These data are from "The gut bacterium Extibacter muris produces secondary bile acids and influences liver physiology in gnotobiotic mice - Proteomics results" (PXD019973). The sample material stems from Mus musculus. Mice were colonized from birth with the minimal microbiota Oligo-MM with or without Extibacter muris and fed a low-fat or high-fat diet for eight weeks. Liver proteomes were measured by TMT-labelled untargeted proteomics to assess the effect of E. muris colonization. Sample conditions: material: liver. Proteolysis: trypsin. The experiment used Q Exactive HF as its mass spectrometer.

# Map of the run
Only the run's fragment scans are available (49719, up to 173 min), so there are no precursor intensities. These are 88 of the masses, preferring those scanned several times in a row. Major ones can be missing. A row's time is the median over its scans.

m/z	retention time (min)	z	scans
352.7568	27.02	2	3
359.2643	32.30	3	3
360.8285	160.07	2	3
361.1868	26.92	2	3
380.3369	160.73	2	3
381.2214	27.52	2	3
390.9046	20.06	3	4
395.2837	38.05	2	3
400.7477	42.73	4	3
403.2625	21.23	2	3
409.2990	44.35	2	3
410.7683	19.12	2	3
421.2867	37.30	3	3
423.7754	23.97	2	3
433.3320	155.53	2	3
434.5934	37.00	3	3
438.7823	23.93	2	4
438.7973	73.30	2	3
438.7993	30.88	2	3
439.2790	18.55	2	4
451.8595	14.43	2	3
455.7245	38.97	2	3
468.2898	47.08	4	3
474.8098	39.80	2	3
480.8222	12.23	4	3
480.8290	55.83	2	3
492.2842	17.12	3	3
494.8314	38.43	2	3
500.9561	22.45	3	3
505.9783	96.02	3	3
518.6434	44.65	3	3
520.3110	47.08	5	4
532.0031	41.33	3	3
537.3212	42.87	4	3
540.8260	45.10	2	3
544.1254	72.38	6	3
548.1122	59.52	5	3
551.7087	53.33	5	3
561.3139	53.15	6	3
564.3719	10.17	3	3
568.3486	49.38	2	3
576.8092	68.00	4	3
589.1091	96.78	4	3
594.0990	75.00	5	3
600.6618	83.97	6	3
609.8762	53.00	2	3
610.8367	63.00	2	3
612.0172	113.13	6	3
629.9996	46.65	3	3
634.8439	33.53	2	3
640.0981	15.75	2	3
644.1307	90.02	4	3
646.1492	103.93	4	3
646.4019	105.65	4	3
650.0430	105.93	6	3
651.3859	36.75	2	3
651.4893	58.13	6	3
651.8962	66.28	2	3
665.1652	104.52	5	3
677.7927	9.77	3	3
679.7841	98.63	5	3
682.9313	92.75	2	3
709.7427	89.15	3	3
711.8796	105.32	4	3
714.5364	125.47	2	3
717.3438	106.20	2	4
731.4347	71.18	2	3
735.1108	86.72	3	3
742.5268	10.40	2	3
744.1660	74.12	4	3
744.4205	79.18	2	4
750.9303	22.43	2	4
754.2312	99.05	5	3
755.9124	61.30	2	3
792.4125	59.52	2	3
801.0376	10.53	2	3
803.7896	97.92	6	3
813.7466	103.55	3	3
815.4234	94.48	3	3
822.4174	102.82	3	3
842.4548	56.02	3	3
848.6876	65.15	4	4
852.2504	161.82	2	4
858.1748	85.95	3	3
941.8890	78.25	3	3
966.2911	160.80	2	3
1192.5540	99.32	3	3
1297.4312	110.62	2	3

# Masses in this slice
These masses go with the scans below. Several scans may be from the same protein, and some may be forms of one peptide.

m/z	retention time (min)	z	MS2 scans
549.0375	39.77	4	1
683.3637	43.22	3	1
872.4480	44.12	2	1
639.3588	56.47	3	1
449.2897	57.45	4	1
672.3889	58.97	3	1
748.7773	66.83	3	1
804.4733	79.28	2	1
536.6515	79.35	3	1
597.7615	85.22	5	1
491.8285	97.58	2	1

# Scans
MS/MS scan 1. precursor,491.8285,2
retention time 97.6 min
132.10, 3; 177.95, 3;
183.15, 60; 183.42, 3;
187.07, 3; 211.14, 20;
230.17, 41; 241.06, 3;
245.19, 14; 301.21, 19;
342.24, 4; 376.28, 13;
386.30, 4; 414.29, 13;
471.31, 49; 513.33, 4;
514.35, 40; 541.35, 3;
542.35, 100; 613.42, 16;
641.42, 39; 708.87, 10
Fragment matches: 132.10 -> y1; 245.19 -> y2; 342.24 -> y3; 301.21 -> b1; 414.29 -> b2; 471.31 -> b3; 542.35 -> b4; 641.42 -> b5; 386.30 -> a2; 514.35 -> a4; 613.42 -> a5; 183.15 -> int(PL-28); 211.14 -> int(PL); 230.17 -> cleaved tag
Top hit: [+229.1629]-AIGAVPLI
Chance of being right: 99%

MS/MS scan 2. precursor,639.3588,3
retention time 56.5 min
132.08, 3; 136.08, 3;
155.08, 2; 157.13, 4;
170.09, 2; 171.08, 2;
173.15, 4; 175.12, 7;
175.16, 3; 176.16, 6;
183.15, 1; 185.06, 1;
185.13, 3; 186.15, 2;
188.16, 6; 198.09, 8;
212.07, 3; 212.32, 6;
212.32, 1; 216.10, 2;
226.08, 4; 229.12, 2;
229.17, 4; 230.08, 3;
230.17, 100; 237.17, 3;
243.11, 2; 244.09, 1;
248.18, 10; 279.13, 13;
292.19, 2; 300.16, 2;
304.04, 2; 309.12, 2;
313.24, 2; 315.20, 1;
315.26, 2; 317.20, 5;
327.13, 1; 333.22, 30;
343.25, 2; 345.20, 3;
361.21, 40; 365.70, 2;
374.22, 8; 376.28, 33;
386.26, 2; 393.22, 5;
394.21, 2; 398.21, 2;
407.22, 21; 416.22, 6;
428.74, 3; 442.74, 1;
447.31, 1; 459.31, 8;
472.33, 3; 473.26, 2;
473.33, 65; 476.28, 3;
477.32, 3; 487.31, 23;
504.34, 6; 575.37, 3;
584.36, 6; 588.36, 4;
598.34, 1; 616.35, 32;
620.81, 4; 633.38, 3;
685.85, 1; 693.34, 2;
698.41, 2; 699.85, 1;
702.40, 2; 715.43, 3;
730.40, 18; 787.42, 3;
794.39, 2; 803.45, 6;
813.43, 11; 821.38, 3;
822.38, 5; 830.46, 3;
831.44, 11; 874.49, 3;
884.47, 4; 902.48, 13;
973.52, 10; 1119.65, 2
Fragment matches: 376.28 -> y1; 473.33 -> y2; 237.17 -> y2^2+; 715.43 -> y4; 830.46 -> y5; 317.20 -> b1; 374.22 -> b2; 487.31 -> b3; 616.35 -> b4; 730.40 -> b5; 831.44 -> b6; 902.48 -> b7; 973.52 -> b8; 584.36 -> y3-17; 698.41 -> y4-17; 407.22 -> y5-17^2+; 598.34 -> b4-18; 813.43 -> b6-18; 884.47 -> b7-18; 459.31 -> a3; 588.36 -> a4; 702.40 -> a5; 803.45 -> a6; 874.49 -> a7; 157.13 -> int(AL-28); 185.13 -> int(AL); 198.09 -> int(NT-18); 216.10 -> int(NT); 226.08 -> int(EN-18); 229.12 -> int(LD); 230.08 -> int(DN); 243.11 -> int(NQ); 244.09 -> int(EN); 300.16 -> int(GLE); 230.17 -> cleaved tag
Top hit: [+229.1629]-SGLENTAALDNQPK[+229.1629]
Chance of being right: 90%

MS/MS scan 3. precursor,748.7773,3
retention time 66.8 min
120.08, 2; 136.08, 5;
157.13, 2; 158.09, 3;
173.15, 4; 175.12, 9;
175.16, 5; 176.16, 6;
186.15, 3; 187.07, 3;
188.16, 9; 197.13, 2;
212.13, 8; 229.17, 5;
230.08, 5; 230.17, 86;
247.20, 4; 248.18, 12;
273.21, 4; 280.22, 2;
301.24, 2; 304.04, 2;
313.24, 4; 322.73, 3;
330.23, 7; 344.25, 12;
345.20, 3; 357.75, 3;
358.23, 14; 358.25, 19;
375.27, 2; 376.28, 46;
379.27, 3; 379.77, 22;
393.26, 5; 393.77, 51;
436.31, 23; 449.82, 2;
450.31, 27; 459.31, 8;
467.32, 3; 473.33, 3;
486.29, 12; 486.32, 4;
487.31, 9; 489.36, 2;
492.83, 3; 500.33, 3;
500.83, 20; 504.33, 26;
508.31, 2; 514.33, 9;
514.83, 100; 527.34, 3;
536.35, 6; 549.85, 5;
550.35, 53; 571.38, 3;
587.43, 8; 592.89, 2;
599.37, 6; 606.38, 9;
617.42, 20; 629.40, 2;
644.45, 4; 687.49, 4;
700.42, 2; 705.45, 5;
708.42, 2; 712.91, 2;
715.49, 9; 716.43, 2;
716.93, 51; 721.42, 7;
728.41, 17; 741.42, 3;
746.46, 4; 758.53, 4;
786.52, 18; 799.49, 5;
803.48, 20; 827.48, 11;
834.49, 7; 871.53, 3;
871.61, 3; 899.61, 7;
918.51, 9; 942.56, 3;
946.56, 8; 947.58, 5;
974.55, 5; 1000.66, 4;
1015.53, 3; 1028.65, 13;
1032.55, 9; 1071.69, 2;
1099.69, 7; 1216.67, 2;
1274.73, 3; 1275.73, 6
Fragment matches: 376.28 -> y1; 504.33 -> y2; 617.42 -> y3; 746.46 -> y4; 803.48 -> y5; 918.51 -> y6; 1032.55 -> y7; 1216.67 -> y9; 587.43 -> b1; 644.45 -> b2; 322.73 -> b2^2+; 715.49 -> b3; 358.25 -> b3^2+; 786.52 -> b4; 393.77 -> b4^2+; 899.61 -> b5; 450.31 -> b5^2+; 1028.65 -> b6; 514.83 -> b6^2+; 1099.69 -> b7; 550.35 -> b7^2+; 721.42 -> b10^2+; 486.32 -> y2-18; 487.31 -> y2-17; 1015.53 -> y7-17; 712.91 -> b10-17^2+; 741.42 -> b11-17^2+; 687.49 -> a3; 758.53 -> a4; 871.61 -> a5; 1000.66 -> a6; 1071.69 -> a7; 187.07 -> int(GE); 230.08 -> int(ND); 230.17 -> cleaved tag
Top hit: [+229.1629]-K[+229.1629]GAAIEALNDGELQK[+229.1629]
Chance of being right: 99%

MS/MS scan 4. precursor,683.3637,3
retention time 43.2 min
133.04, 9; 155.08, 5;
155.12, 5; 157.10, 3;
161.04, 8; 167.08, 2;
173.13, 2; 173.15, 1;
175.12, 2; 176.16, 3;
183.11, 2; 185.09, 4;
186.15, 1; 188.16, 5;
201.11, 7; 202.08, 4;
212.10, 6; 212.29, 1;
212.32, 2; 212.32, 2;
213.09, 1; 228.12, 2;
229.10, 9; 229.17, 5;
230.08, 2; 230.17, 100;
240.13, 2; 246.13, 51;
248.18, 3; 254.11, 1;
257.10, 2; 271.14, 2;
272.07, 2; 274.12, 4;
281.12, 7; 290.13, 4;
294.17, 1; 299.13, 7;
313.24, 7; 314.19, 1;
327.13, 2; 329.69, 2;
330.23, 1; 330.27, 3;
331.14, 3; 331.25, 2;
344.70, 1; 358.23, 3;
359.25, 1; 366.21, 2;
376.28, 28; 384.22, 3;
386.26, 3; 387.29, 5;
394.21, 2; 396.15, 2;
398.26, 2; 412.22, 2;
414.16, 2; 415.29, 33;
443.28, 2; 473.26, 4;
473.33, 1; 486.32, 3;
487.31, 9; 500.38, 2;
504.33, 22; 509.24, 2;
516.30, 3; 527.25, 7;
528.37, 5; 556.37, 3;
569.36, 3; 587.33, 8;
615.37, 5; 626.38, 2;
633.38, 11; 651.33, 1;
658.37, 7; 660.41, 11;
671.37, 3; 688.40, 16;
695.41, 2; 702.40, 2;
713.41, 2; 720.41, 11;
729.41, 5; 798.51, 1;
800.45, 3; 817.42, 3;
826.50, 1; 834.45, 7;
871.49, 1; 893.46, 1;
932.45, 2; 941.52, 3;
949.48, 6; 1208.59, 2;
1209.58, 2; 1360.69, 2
Fragment matches: 376.28 -> y1; 504.33 -> y2; 633.38 -> y3; 720.41 -> y4; 834.45 -> y5; 949.48 -> y6; 1360.69 -> y11; 274.12 -> b2; 331.14 -> b3; 688.40 -> b4; 344.70 -> b4^2+; 359.25 -> y1-17; 486.32 -> y2-18; 487.31 -> y2-17; 615.37 -> y3-18; 702.40 -> y4-18; 817.42 -> y5-17; 932.45 -> y6-17; 671.37 -> b4-17; 384.22 -> b5-18^2+; 133.04 -> a1; 246.13 -> a2; 660.41 -> a4; 202.08 -> int(GGS); 212.10 -> int(PGG); 299.13 -> int(PGGS); 412.22 -> int(PGGSL); 527.25 -> int(PGGSLD); 528.37 -> int(IGK[+229.1629]); 569.36 -> int(GK[+229.1629]PG); 230.17 -> cleaved tag
Top hit: C[+57.0215]IGK[+229.1629]PGGSLDNSEQK[+229.1629]
Chance of being right: 99%

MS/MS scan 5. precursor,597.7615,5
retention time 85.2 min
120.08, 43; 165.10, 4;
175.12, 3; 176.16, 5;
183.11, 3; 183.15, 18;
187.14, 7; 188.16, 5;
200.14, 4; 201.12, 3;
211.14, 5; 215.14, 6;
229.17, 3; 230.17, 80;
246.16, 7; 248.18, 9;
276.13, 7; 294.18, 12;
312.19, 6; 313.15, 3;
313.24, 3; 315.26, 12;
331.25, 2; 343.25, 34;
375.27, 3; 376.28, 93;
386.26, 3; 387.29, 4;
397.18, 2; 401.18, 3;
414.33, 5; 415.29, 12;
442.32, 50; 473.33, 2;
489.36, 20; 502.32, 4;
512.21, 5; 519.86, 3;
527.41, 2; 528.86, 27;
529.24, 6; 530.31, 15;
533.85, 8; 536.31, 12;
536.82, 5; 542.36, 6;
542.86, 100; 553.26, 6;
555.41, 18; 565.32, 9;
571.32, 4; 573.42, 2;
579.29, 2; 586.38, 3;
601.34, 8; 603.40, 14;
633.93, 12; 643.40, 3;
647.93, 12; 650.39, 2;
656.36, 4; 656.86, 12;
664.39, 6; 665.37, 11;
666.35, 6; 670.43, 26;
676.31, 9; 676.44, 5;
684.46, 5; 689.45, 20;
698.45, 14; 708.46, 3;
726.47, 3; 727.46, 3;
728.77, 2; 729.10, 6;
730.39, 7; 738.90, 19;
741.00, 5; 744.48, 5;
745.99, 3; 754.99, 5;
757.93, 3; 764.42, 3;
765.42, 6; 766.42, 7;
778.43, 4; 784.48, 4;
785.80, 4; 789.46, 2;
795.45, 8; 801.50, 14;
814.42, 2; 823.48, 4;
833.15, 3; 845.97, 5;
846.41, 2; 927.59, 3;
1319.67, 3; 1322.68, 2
Fragment matches: 376.28 -> y1; 489.36 -> y2; 603.40 -> y3; 801.50 -> y5; 536.82 -> y7^2+; 601.34 -> y8^2+; 665.37 -> y9^2+; 738.90 -> y10^2+; 795.45 -> y11^2+; 845.97 -> y12^2+; 343.25 -> b1; 442.32 -> b2; 555.41 -> b3; 670.43 -> b4; 727.46 -> b5; 542.86 -> b6^2+; 647.93 -> b8^2+; 698.45 -> b9^2+; 754.99 -> b10^2+; 728.77 -> b15^3+; 586.38 -> y3-17; 784.48 -> y5-17; 656.36 -> y9-18^2+; 656.86 -> y9-17^2+; 730.39 -> y10-17^2+; 533.85 -> b6-18^2+; 689.45 -> b9-18^2+; 745.99 -> b10-18^2+; 315.26 -> a1; 414.33 -> a2; 527.41 -> a3; 183.15 -> int(PI-28); 187.14 -> int(IT-28); 211.14 -> int(PI); 215.14 -> int(IT); 276.13 -> int(FQ); 294.18 -> int(PIT-18); 312.19 -> int(PIT); 313.15 -> int(PTN); 387.29 -> int(GK[+229.1629]-28); 401.18 -> int(ERD); 415.29 -> int(GK[+229.1629]); 529.24 -> int(QERD); 530.31 -> int(N[+0.9840]GK[+229.1629]); 643.40 -> int(IN[+0.9840]GK[+229.1629]); 120.08 -> immonium F; 230.17 -> cleaved tag
Top hit: [+229.1629]-LVIN[+0.9840]GK[+229.1629]PITIFQERDPTNIK[+229.1629]
Chance of being right: 99%

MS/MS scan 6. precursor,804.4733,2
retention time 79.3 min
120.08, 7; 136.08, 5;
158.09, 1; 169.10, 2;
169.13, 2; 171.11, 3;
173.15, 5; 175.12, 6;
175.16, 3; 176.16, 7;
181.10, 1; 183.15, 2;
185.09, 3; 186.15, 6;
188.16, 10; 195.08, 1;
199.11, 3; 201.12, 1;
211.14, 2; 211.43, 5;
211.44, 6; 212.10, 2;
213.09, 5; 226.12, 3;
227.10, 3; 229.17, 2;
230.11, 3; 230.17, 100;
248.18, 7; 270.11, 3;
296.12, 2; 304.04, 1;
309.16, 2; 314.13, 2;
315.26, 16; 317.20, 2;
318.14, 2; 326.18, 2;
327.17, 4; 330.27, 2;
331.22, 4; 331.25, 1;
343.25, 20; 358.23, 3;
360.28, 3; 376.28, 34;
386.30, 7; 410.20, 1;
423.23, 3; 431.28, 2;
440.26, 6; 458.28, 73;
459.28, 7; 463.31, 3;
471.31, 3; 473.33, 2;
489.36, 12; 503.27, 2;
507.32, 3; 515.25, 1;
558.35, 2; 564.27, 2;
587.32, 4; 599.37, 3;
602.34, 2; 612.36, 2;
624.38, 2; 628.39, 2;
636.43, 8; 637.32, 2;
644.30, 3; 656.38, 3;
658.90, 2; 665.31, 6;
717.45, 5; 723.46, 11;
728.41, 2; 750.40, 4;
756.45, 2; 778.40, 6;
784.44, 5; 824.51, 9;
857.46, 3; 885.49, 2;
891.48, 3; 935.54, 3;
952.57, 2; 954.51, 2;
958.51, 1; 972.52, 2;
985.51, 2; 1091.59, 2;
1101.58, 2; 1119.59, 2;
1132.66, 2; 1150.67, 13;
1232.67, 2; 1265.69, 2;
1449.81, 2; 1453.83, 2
Fragment matches: 376.28 -> y1; 489.36 -> y2; 636.43 -> y3; 723.46 -> y4; 824.51 -> y5; 952.57 -> y6; 1150.67 -> y8; 1265.69 -> y9; 343.25 -> b1; 458.28 -> b2; 656.38 -> b4; 784.44 -> b5; 885.49 -> b6; 972.52 -> b7; 1119.59 -> b8; 1232.67 -> b9; 935.54 -> y6-17; 1132.66 -> y8-18; 954.51 -> b7-18; 1101.58 -> b8-18; 315.26 -> a1; 628.39 -> a4; 756.45 -> a5; 1091.59 -> a8; 171.11 -> int(PT-28); 181.10 -> int(PT-18); 185.09 -> int(DP-28); 199.11 -> int(PT); 212.10 -> int(TQ-18); 213.09 -> int(DP); 230.11 -> int(TQ); 296.12 -> int(DPT-18); 309.16 -> int(PTQ-18); 314.13 -> int(DPT); 327.17 -> int(PTQ); 515.25 -> int(PTQTS); 120.08 -> immonium F; 230.17 -> cleaved tag
Top hit: [+229.1629]-LDPTQTSFLK[+229.1629]
Chance of being right: 99%

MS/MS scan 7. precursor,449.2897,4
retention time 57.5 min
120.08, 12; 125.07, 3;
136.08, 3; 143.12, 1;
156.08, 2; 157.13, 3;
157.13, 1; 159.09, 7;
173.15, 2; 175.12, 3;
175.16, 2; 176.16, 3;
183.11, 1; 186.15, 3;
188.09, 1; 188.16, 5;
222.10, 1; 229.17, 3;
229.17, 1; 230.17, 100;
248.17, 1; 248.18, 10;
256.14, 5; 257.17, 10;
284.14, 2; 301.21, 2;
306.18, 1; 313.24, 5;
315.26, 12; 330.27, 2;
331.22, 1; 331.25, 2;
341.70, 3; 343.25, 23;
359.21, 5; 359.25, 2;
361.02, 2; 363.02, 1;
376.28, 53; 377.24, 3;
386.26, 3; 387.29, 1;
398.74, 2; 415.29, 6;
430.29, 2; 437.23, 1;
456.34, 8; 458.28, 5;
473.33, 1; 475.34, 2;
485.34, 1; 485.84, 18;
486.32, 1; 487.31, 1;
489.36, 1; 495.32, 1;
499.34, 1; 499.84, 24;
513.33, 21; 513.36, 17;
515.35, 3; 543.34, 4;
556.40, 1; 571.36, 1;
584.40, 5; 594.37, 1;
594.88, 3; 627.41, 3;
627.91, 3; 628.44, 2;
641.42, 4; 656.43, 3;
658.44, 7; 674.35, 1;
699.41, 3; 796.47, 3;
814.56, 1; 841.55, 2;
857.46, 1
Fragment matches: 376.28 -> y1; 513.33 -> y2; 257.17 -> y2^2+; 699.41 -> y3; 796.47 -> y4; 398.74 -> y4^2+; 343.25 -> b1; 456.34 -> b2; 513.36 -> b3; 584.40 -> b4; 641.42 -> b5; 499.84 -> b6^2+; 359.25 -> y1-17; 495.32 -> y2-18; 341.70 -> y3-17^2+; 315.26 -> a1; 556.40 -> a4; 256.14 -> int(PW-28); 284.14 -> int(PW); 387.29 -> int(GK[+229.1629]-28); 415.29 -> int(GK[+229.1629]); 486.32 -> int(AGK[+229.1629]); 543.34 -> int(GAGK[+229.1629]); 159.09 -> immonium W; 230.17 -> cleaved tag
Top hit: [+229.1629]-IIGAGK[+229.1629]PWHK[+229.1629]
Chance of being right: 99%

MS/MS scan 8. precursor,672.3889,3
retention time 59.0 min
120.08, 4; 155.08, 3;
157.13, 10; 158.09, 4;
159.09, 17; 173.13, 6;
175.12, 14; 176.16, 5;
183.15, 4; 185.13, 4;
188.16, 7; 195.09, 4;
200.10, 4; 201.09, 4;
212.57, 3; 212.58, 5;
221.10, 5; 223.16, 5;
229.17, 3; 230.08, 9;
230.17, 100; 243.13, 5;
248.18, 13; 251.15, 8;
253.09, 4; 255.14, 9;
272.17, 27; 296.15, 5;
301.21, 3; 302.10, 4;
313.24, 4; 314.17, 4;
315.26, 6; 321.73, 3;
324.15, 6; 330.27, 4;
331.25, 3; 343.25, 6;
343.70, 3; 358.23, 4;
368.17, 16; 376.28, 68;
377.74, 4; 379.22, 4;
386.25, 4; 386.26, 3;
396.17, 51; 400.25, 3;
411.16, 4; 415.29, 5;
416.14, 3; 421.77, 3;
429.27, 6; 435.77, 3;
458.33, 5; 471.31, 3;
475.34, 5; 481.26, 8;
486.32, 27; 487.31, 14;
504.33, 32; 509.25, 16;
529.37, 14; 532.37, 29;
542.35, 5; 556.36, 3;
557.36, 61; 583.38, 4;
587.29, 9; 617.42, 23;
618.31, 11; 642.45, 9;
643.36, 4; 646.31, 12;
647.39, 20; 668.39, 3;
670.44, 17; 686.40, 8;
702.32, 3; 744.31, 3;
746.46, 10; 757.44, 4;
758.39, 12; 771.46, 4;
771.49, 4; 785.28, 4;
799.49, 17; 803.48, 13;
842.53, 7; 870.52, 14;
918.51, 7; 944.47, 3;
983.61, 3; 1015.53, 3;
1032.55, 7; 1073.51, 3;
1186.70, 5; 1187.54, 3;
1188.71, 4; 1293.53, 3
Against scan 3, the neutral mass is about 229.17 Da lighter. Shared peaks include scan 3's y1, y2, y3, y4, y5, y6 and y7. Moved by the same mass: that scan's b2 to 415.29, b3 to 486.32, b4 to 557.36, b5 to 670.44, b6 to 799.49.
Fragment matches: 376.28 -> y1; 504.33 -> y2; 617.42 -> y3; 746.46 -> y4; 803.48 -> y5; 918.51 -> y6; 1032.55 -> y7; 415.29 -> b2; 486.32 -> b3; 557.36 -> b4; 670.44 -> b5; 799.49 -> b6; 400.25 -> b6^2+; 870.52 -> b7; 435.77 -> b7^2+; 983.61 -> b8; 487.31 -> y2-17; 1015.53 -> y7-17; 330.27 -> a1; 458.33 -> a3; 529.37 -> a4; 642.45 -> a5; 771.49 -> a6; 842.53 -> a7; 200.10 -> int(GAA); 302.10 -> int(DGE); 314.17 -> int(AIE); 416.14 -> int(NDGE); 230.17 -> cleaved tag
Top hit: K[+229.1629]GAAIEALNDGELQK[+229.1629]
Chance of being right: 98%

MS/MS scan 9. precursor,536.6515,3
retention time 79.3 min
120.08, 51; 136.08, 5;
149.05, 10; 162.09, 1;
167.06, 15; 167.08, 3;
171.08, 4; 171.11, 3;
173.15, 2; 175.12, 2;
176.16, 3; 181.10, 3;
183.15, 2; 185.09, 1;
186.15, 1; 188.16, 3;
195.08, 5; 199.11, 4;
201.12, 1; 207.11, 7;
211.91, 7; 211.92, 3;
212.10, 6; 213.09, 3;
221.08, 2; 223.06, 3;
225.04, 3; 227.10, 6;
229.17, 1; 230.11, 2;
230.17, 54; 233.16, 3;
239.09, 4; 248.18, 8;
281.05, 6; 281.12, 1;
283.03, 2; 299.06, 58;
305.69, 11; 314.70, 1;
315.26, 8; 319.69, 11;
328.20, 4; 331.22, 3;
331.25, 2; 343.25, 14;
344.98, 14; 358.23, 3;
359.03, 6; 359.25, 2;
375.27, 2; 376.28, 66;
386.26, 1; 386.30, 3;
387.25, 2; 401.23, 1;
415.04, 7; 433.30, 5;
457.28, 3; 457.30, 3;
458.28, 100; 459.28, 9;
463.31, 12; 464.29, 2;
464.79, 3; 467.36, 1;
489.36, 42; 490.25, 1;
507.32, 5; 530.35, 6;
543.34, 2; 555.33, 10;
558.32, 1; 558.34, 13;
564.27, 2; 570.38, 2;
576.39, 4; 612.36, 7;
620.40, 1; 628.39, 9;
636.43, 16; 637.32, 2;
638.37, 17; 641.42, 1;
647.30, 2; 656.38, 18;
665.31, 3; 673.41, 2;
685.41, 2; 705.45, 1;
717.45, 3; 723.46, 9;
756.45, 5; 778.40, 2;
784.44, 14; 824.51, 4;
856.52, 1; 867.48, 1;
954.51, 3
The same neutral mass as scan 6, in a different charge state and at about the same time. Shared peaks include that scan's b2, b4, b5, y1, y2, y3, y4 and y5.
Fragment matches: 376.28 -> y1; 489.36 -> y2; 636.43 -> y3; 723.46 -> y4; 824.51 -> y5; 343.25 -> b1; 458.28 -> b2; 555.33 -> b3; 656.38 -> b4; 784.44 -> b5; 359.25 -> y1-17; 705.45 -> y4-18; 638.37 -> b4-18; 867.48 -> b6-18; 954.51 -> b7-18; 315.26 -> a1; 628.39 -> a4; 756.45 -> a5; 171.11 -> int(PT-28); 181.10 -> int(PT-18); 185.09 -> int(DP-28); 199.11 -> int(PT); 212.10 -> int(TQ-18); 213.09 -> int(DP); 230.11 -> int(TQ); 120.08 -> immonium F; 230.17 -> cleaved tag
Top hit: [+229.1629]-LDPTQTSFLK[+229.1629]
Chance of being right: 99%

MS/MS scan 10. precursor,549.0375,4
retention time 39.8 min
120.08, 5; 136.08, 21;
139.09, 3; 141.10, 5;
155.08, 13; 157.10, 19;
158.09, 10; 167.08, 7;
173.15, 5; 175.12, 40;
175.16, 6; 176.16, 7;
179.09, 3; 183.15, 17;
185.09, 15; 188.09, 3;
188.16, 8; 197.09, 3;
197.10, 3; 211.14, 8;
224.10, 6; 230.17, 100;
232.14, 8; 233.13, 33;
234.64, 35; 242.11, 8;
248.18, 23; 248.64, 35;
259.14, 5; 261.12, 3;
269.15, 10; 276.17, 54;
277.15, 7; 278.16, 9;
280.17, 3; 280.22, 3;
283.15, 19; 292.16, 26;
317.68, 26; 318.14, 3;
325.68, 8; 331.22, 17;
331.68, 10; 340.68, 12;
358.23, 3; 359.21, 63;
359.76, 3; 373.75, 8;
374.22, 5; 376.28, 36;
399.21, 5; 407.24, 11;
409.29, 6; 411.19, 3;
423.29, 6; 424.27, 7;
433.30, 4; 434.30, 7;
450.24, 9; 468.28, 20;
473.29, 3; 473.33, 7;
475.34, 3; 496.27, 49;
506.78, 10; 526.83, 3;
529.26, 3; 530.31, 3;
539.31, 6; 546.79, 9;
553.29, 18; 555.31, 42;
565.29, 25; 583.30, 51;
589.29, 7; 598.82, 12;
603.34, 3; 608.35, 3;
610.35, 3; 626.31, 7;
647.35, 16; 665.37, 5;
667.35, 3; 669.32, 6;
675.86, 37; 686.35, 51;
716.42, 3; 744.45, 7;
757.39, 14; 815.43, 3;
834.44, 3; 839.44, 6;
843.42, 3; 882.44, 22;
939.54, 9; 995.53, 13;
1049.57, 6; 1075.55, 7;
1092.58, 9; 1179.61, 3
Fragment matches: 175.12 -> y1; 276.17 -> y2; 589.29 -> y5; 686.35 -> y6; 450.24 -> y8^2+; 506.78 -> y9^2+; 555.31 -> y10^2+; 598.82 -> y11^2+; 647.35 -> y12^2+; 675.86 -> y13^2+; 757.39 -> y14^2+; 359.21 -> b1; 496.27 -> b2; 248.64 -> b2^2+; 583.30 -> b3; 292.16 -> b3^2+; 340.68 -> b4^2+; 843.42 -> b5; 158.09 -> y1-17; 259.14 -> y2-17; 669.32 -> y6-17; 995.53 -> y9-17; 1092.58 -> y10-17; 546.79 -> y10-17^2+; 1179.61 -> y11-17; 565.29 -> b3-18; 283.15 -> b3-18^2+; 331.68 -> b4-18^2+; 331.22 -> a1; 468.28 -> a2; 815.43 -> a5; 155.08 -> int(GP); 157.10 -> int(SP-28); 167.08 -> int(SP-18); 183.15 -> int(PL-28); 185.09 -> int(SP); 211.14 -> int(PL); 224.10 -> int(GPS-18); 233.13 -> int(PY-28); 242.11 -> int(GPS); 261.12 -> int(PY); 318.14 -> int(PYG); 411.19 -> int(PPSE); 424.27 -> int(PLGR); 608.35 -> int(PSPLGR); 136.08 -> immonium Y; 230.17 -> cleaved tag
Top hit: [+229.1629]-EHSPYGPSPLGRPPSETR
Chance of being right: 99%

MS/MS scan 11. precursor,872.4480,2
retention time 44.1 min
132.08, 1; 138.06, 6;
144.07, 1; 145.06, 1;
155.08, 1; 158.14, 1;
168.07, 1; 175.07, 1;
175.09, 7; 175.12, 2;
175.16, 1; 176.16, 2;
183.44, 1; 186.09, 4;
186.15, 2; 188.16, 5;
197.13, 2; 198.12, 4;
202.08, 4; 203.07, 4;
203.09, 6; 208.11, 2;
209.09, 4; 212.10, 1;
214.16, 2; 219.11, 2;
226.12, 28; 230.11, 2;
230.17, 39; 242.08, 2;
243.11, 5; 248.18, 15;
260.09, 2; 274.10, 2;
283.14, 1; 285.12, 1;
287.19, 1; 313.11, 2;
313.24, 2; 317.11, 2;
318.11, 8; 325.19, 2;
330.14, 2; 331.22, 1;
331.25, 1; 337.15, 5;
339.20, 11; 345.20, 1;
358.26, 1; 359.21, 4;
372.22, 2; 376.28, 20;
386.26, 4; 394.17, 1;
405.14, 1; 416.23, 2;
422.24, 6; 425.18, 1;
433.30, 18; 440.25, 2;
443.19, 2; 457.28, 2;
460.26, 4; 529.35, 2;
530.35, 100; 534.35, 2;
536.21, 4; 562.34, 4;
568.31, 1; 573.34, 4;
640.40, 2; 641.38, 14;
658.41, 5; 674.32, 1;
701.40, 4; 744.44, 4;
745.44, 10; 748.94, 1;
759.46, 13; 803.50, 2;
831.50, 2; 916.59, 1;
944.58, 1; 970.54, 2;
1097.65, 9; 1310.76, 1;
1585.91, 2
Fragment matches: 376.28 -> y1; 433.30 -> y2; 530.35 -> y3; 658.41 -> y4; 759.46 -> y5; 1097.65 -> y8; 203.09 -> b2; 318.11 -> b3; 405.14 -> b4; 358.26 -> y1-18; 640.40 -> y4-18; 641.38 -> y4-17; 175.09 -> a2; 145.06 -> int(SG); 155.08 -> int(PG); 175.07 -> int(DS-28); 186.09 -> int(GQ); 198.12 -> int(QP-28); 202.08 -> int(SGG); 203.07 -> int(DS); 212.10 -> int(TQ-18); 226.12 -> int(QP); 230.11 -> int(TQ); 242.08 -> int(DSG-18); 243.11 -> int(GGQ); 260.09 -> int(DSG); 274.10 -> int(ADS); 283.14 -> int(GQP); 317.11 -> int(DSGG); 330.14 -> int(SGGQ); 339.20 -> int(PQL); 440.25 -> int(PQLT); 568.31 -> int(PQLTQ); 230.17 -> cleaved tag
Top hit: MADSGGQPQLTQPGK[+229.1629]
Chance of being right: 99%

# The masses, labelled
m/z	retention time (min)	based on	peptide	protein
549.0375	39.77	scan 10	[+229.1629]-EHSPYGPSPLGRPPSETR	Mia2
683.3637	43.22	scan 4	C[+57.0215]IGK[+229.1629]PGGSLDNSEQK[+229.1629]	Timm13
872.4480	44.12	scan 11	MADSGGQPQLTQPGK[+229.1629]	Ndrg2
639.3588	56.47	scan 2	[+229.1629]-SGLENTAALDNQPK[+229.1629]	Mia2
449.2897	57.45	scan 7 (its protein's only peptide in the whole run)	[+229.1629]-IIGAGK[+229.1629]PWHK[+229.1629]	Csrp2 (rests on one peptide)
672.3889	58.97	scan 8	K[+229.1629]GAAIEALNDGELQK[+229.1629]	St13
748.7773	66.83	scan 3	[+229.1629]-K[+229.1629]GAAIEALNDGELQK[+229.1629]	St13
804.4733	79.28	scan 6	[+229.1629]-LDPTQTSFLK[+229.1629]	Ndrg2
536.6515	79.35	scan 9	[+229.1629]-LDPTQTSFLK[+229.1629]	Ndrg2
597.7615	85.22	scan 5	[+229.1629]-LVIN[+0.9840]GK[+229.1629]PITIFQERDPTNIK[+229.1629]	Gapdh
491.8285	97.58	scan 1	[+229.1629]-AIGAVPLI	Ctsd

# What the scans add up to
- Scans 2 and 10: 2 peptides of Melanoma inhibitory activity protein 2 (Mia2, Q91ZV0). These scans cover residues 892-905 and 1110-1127 of its 1396 residues.
- Scans 6, 9 and 11: 2 peptides of Protein NDRG2 (Ndrg2, Q9QYG0). These scans cover residues 278-302 of its 371 residues.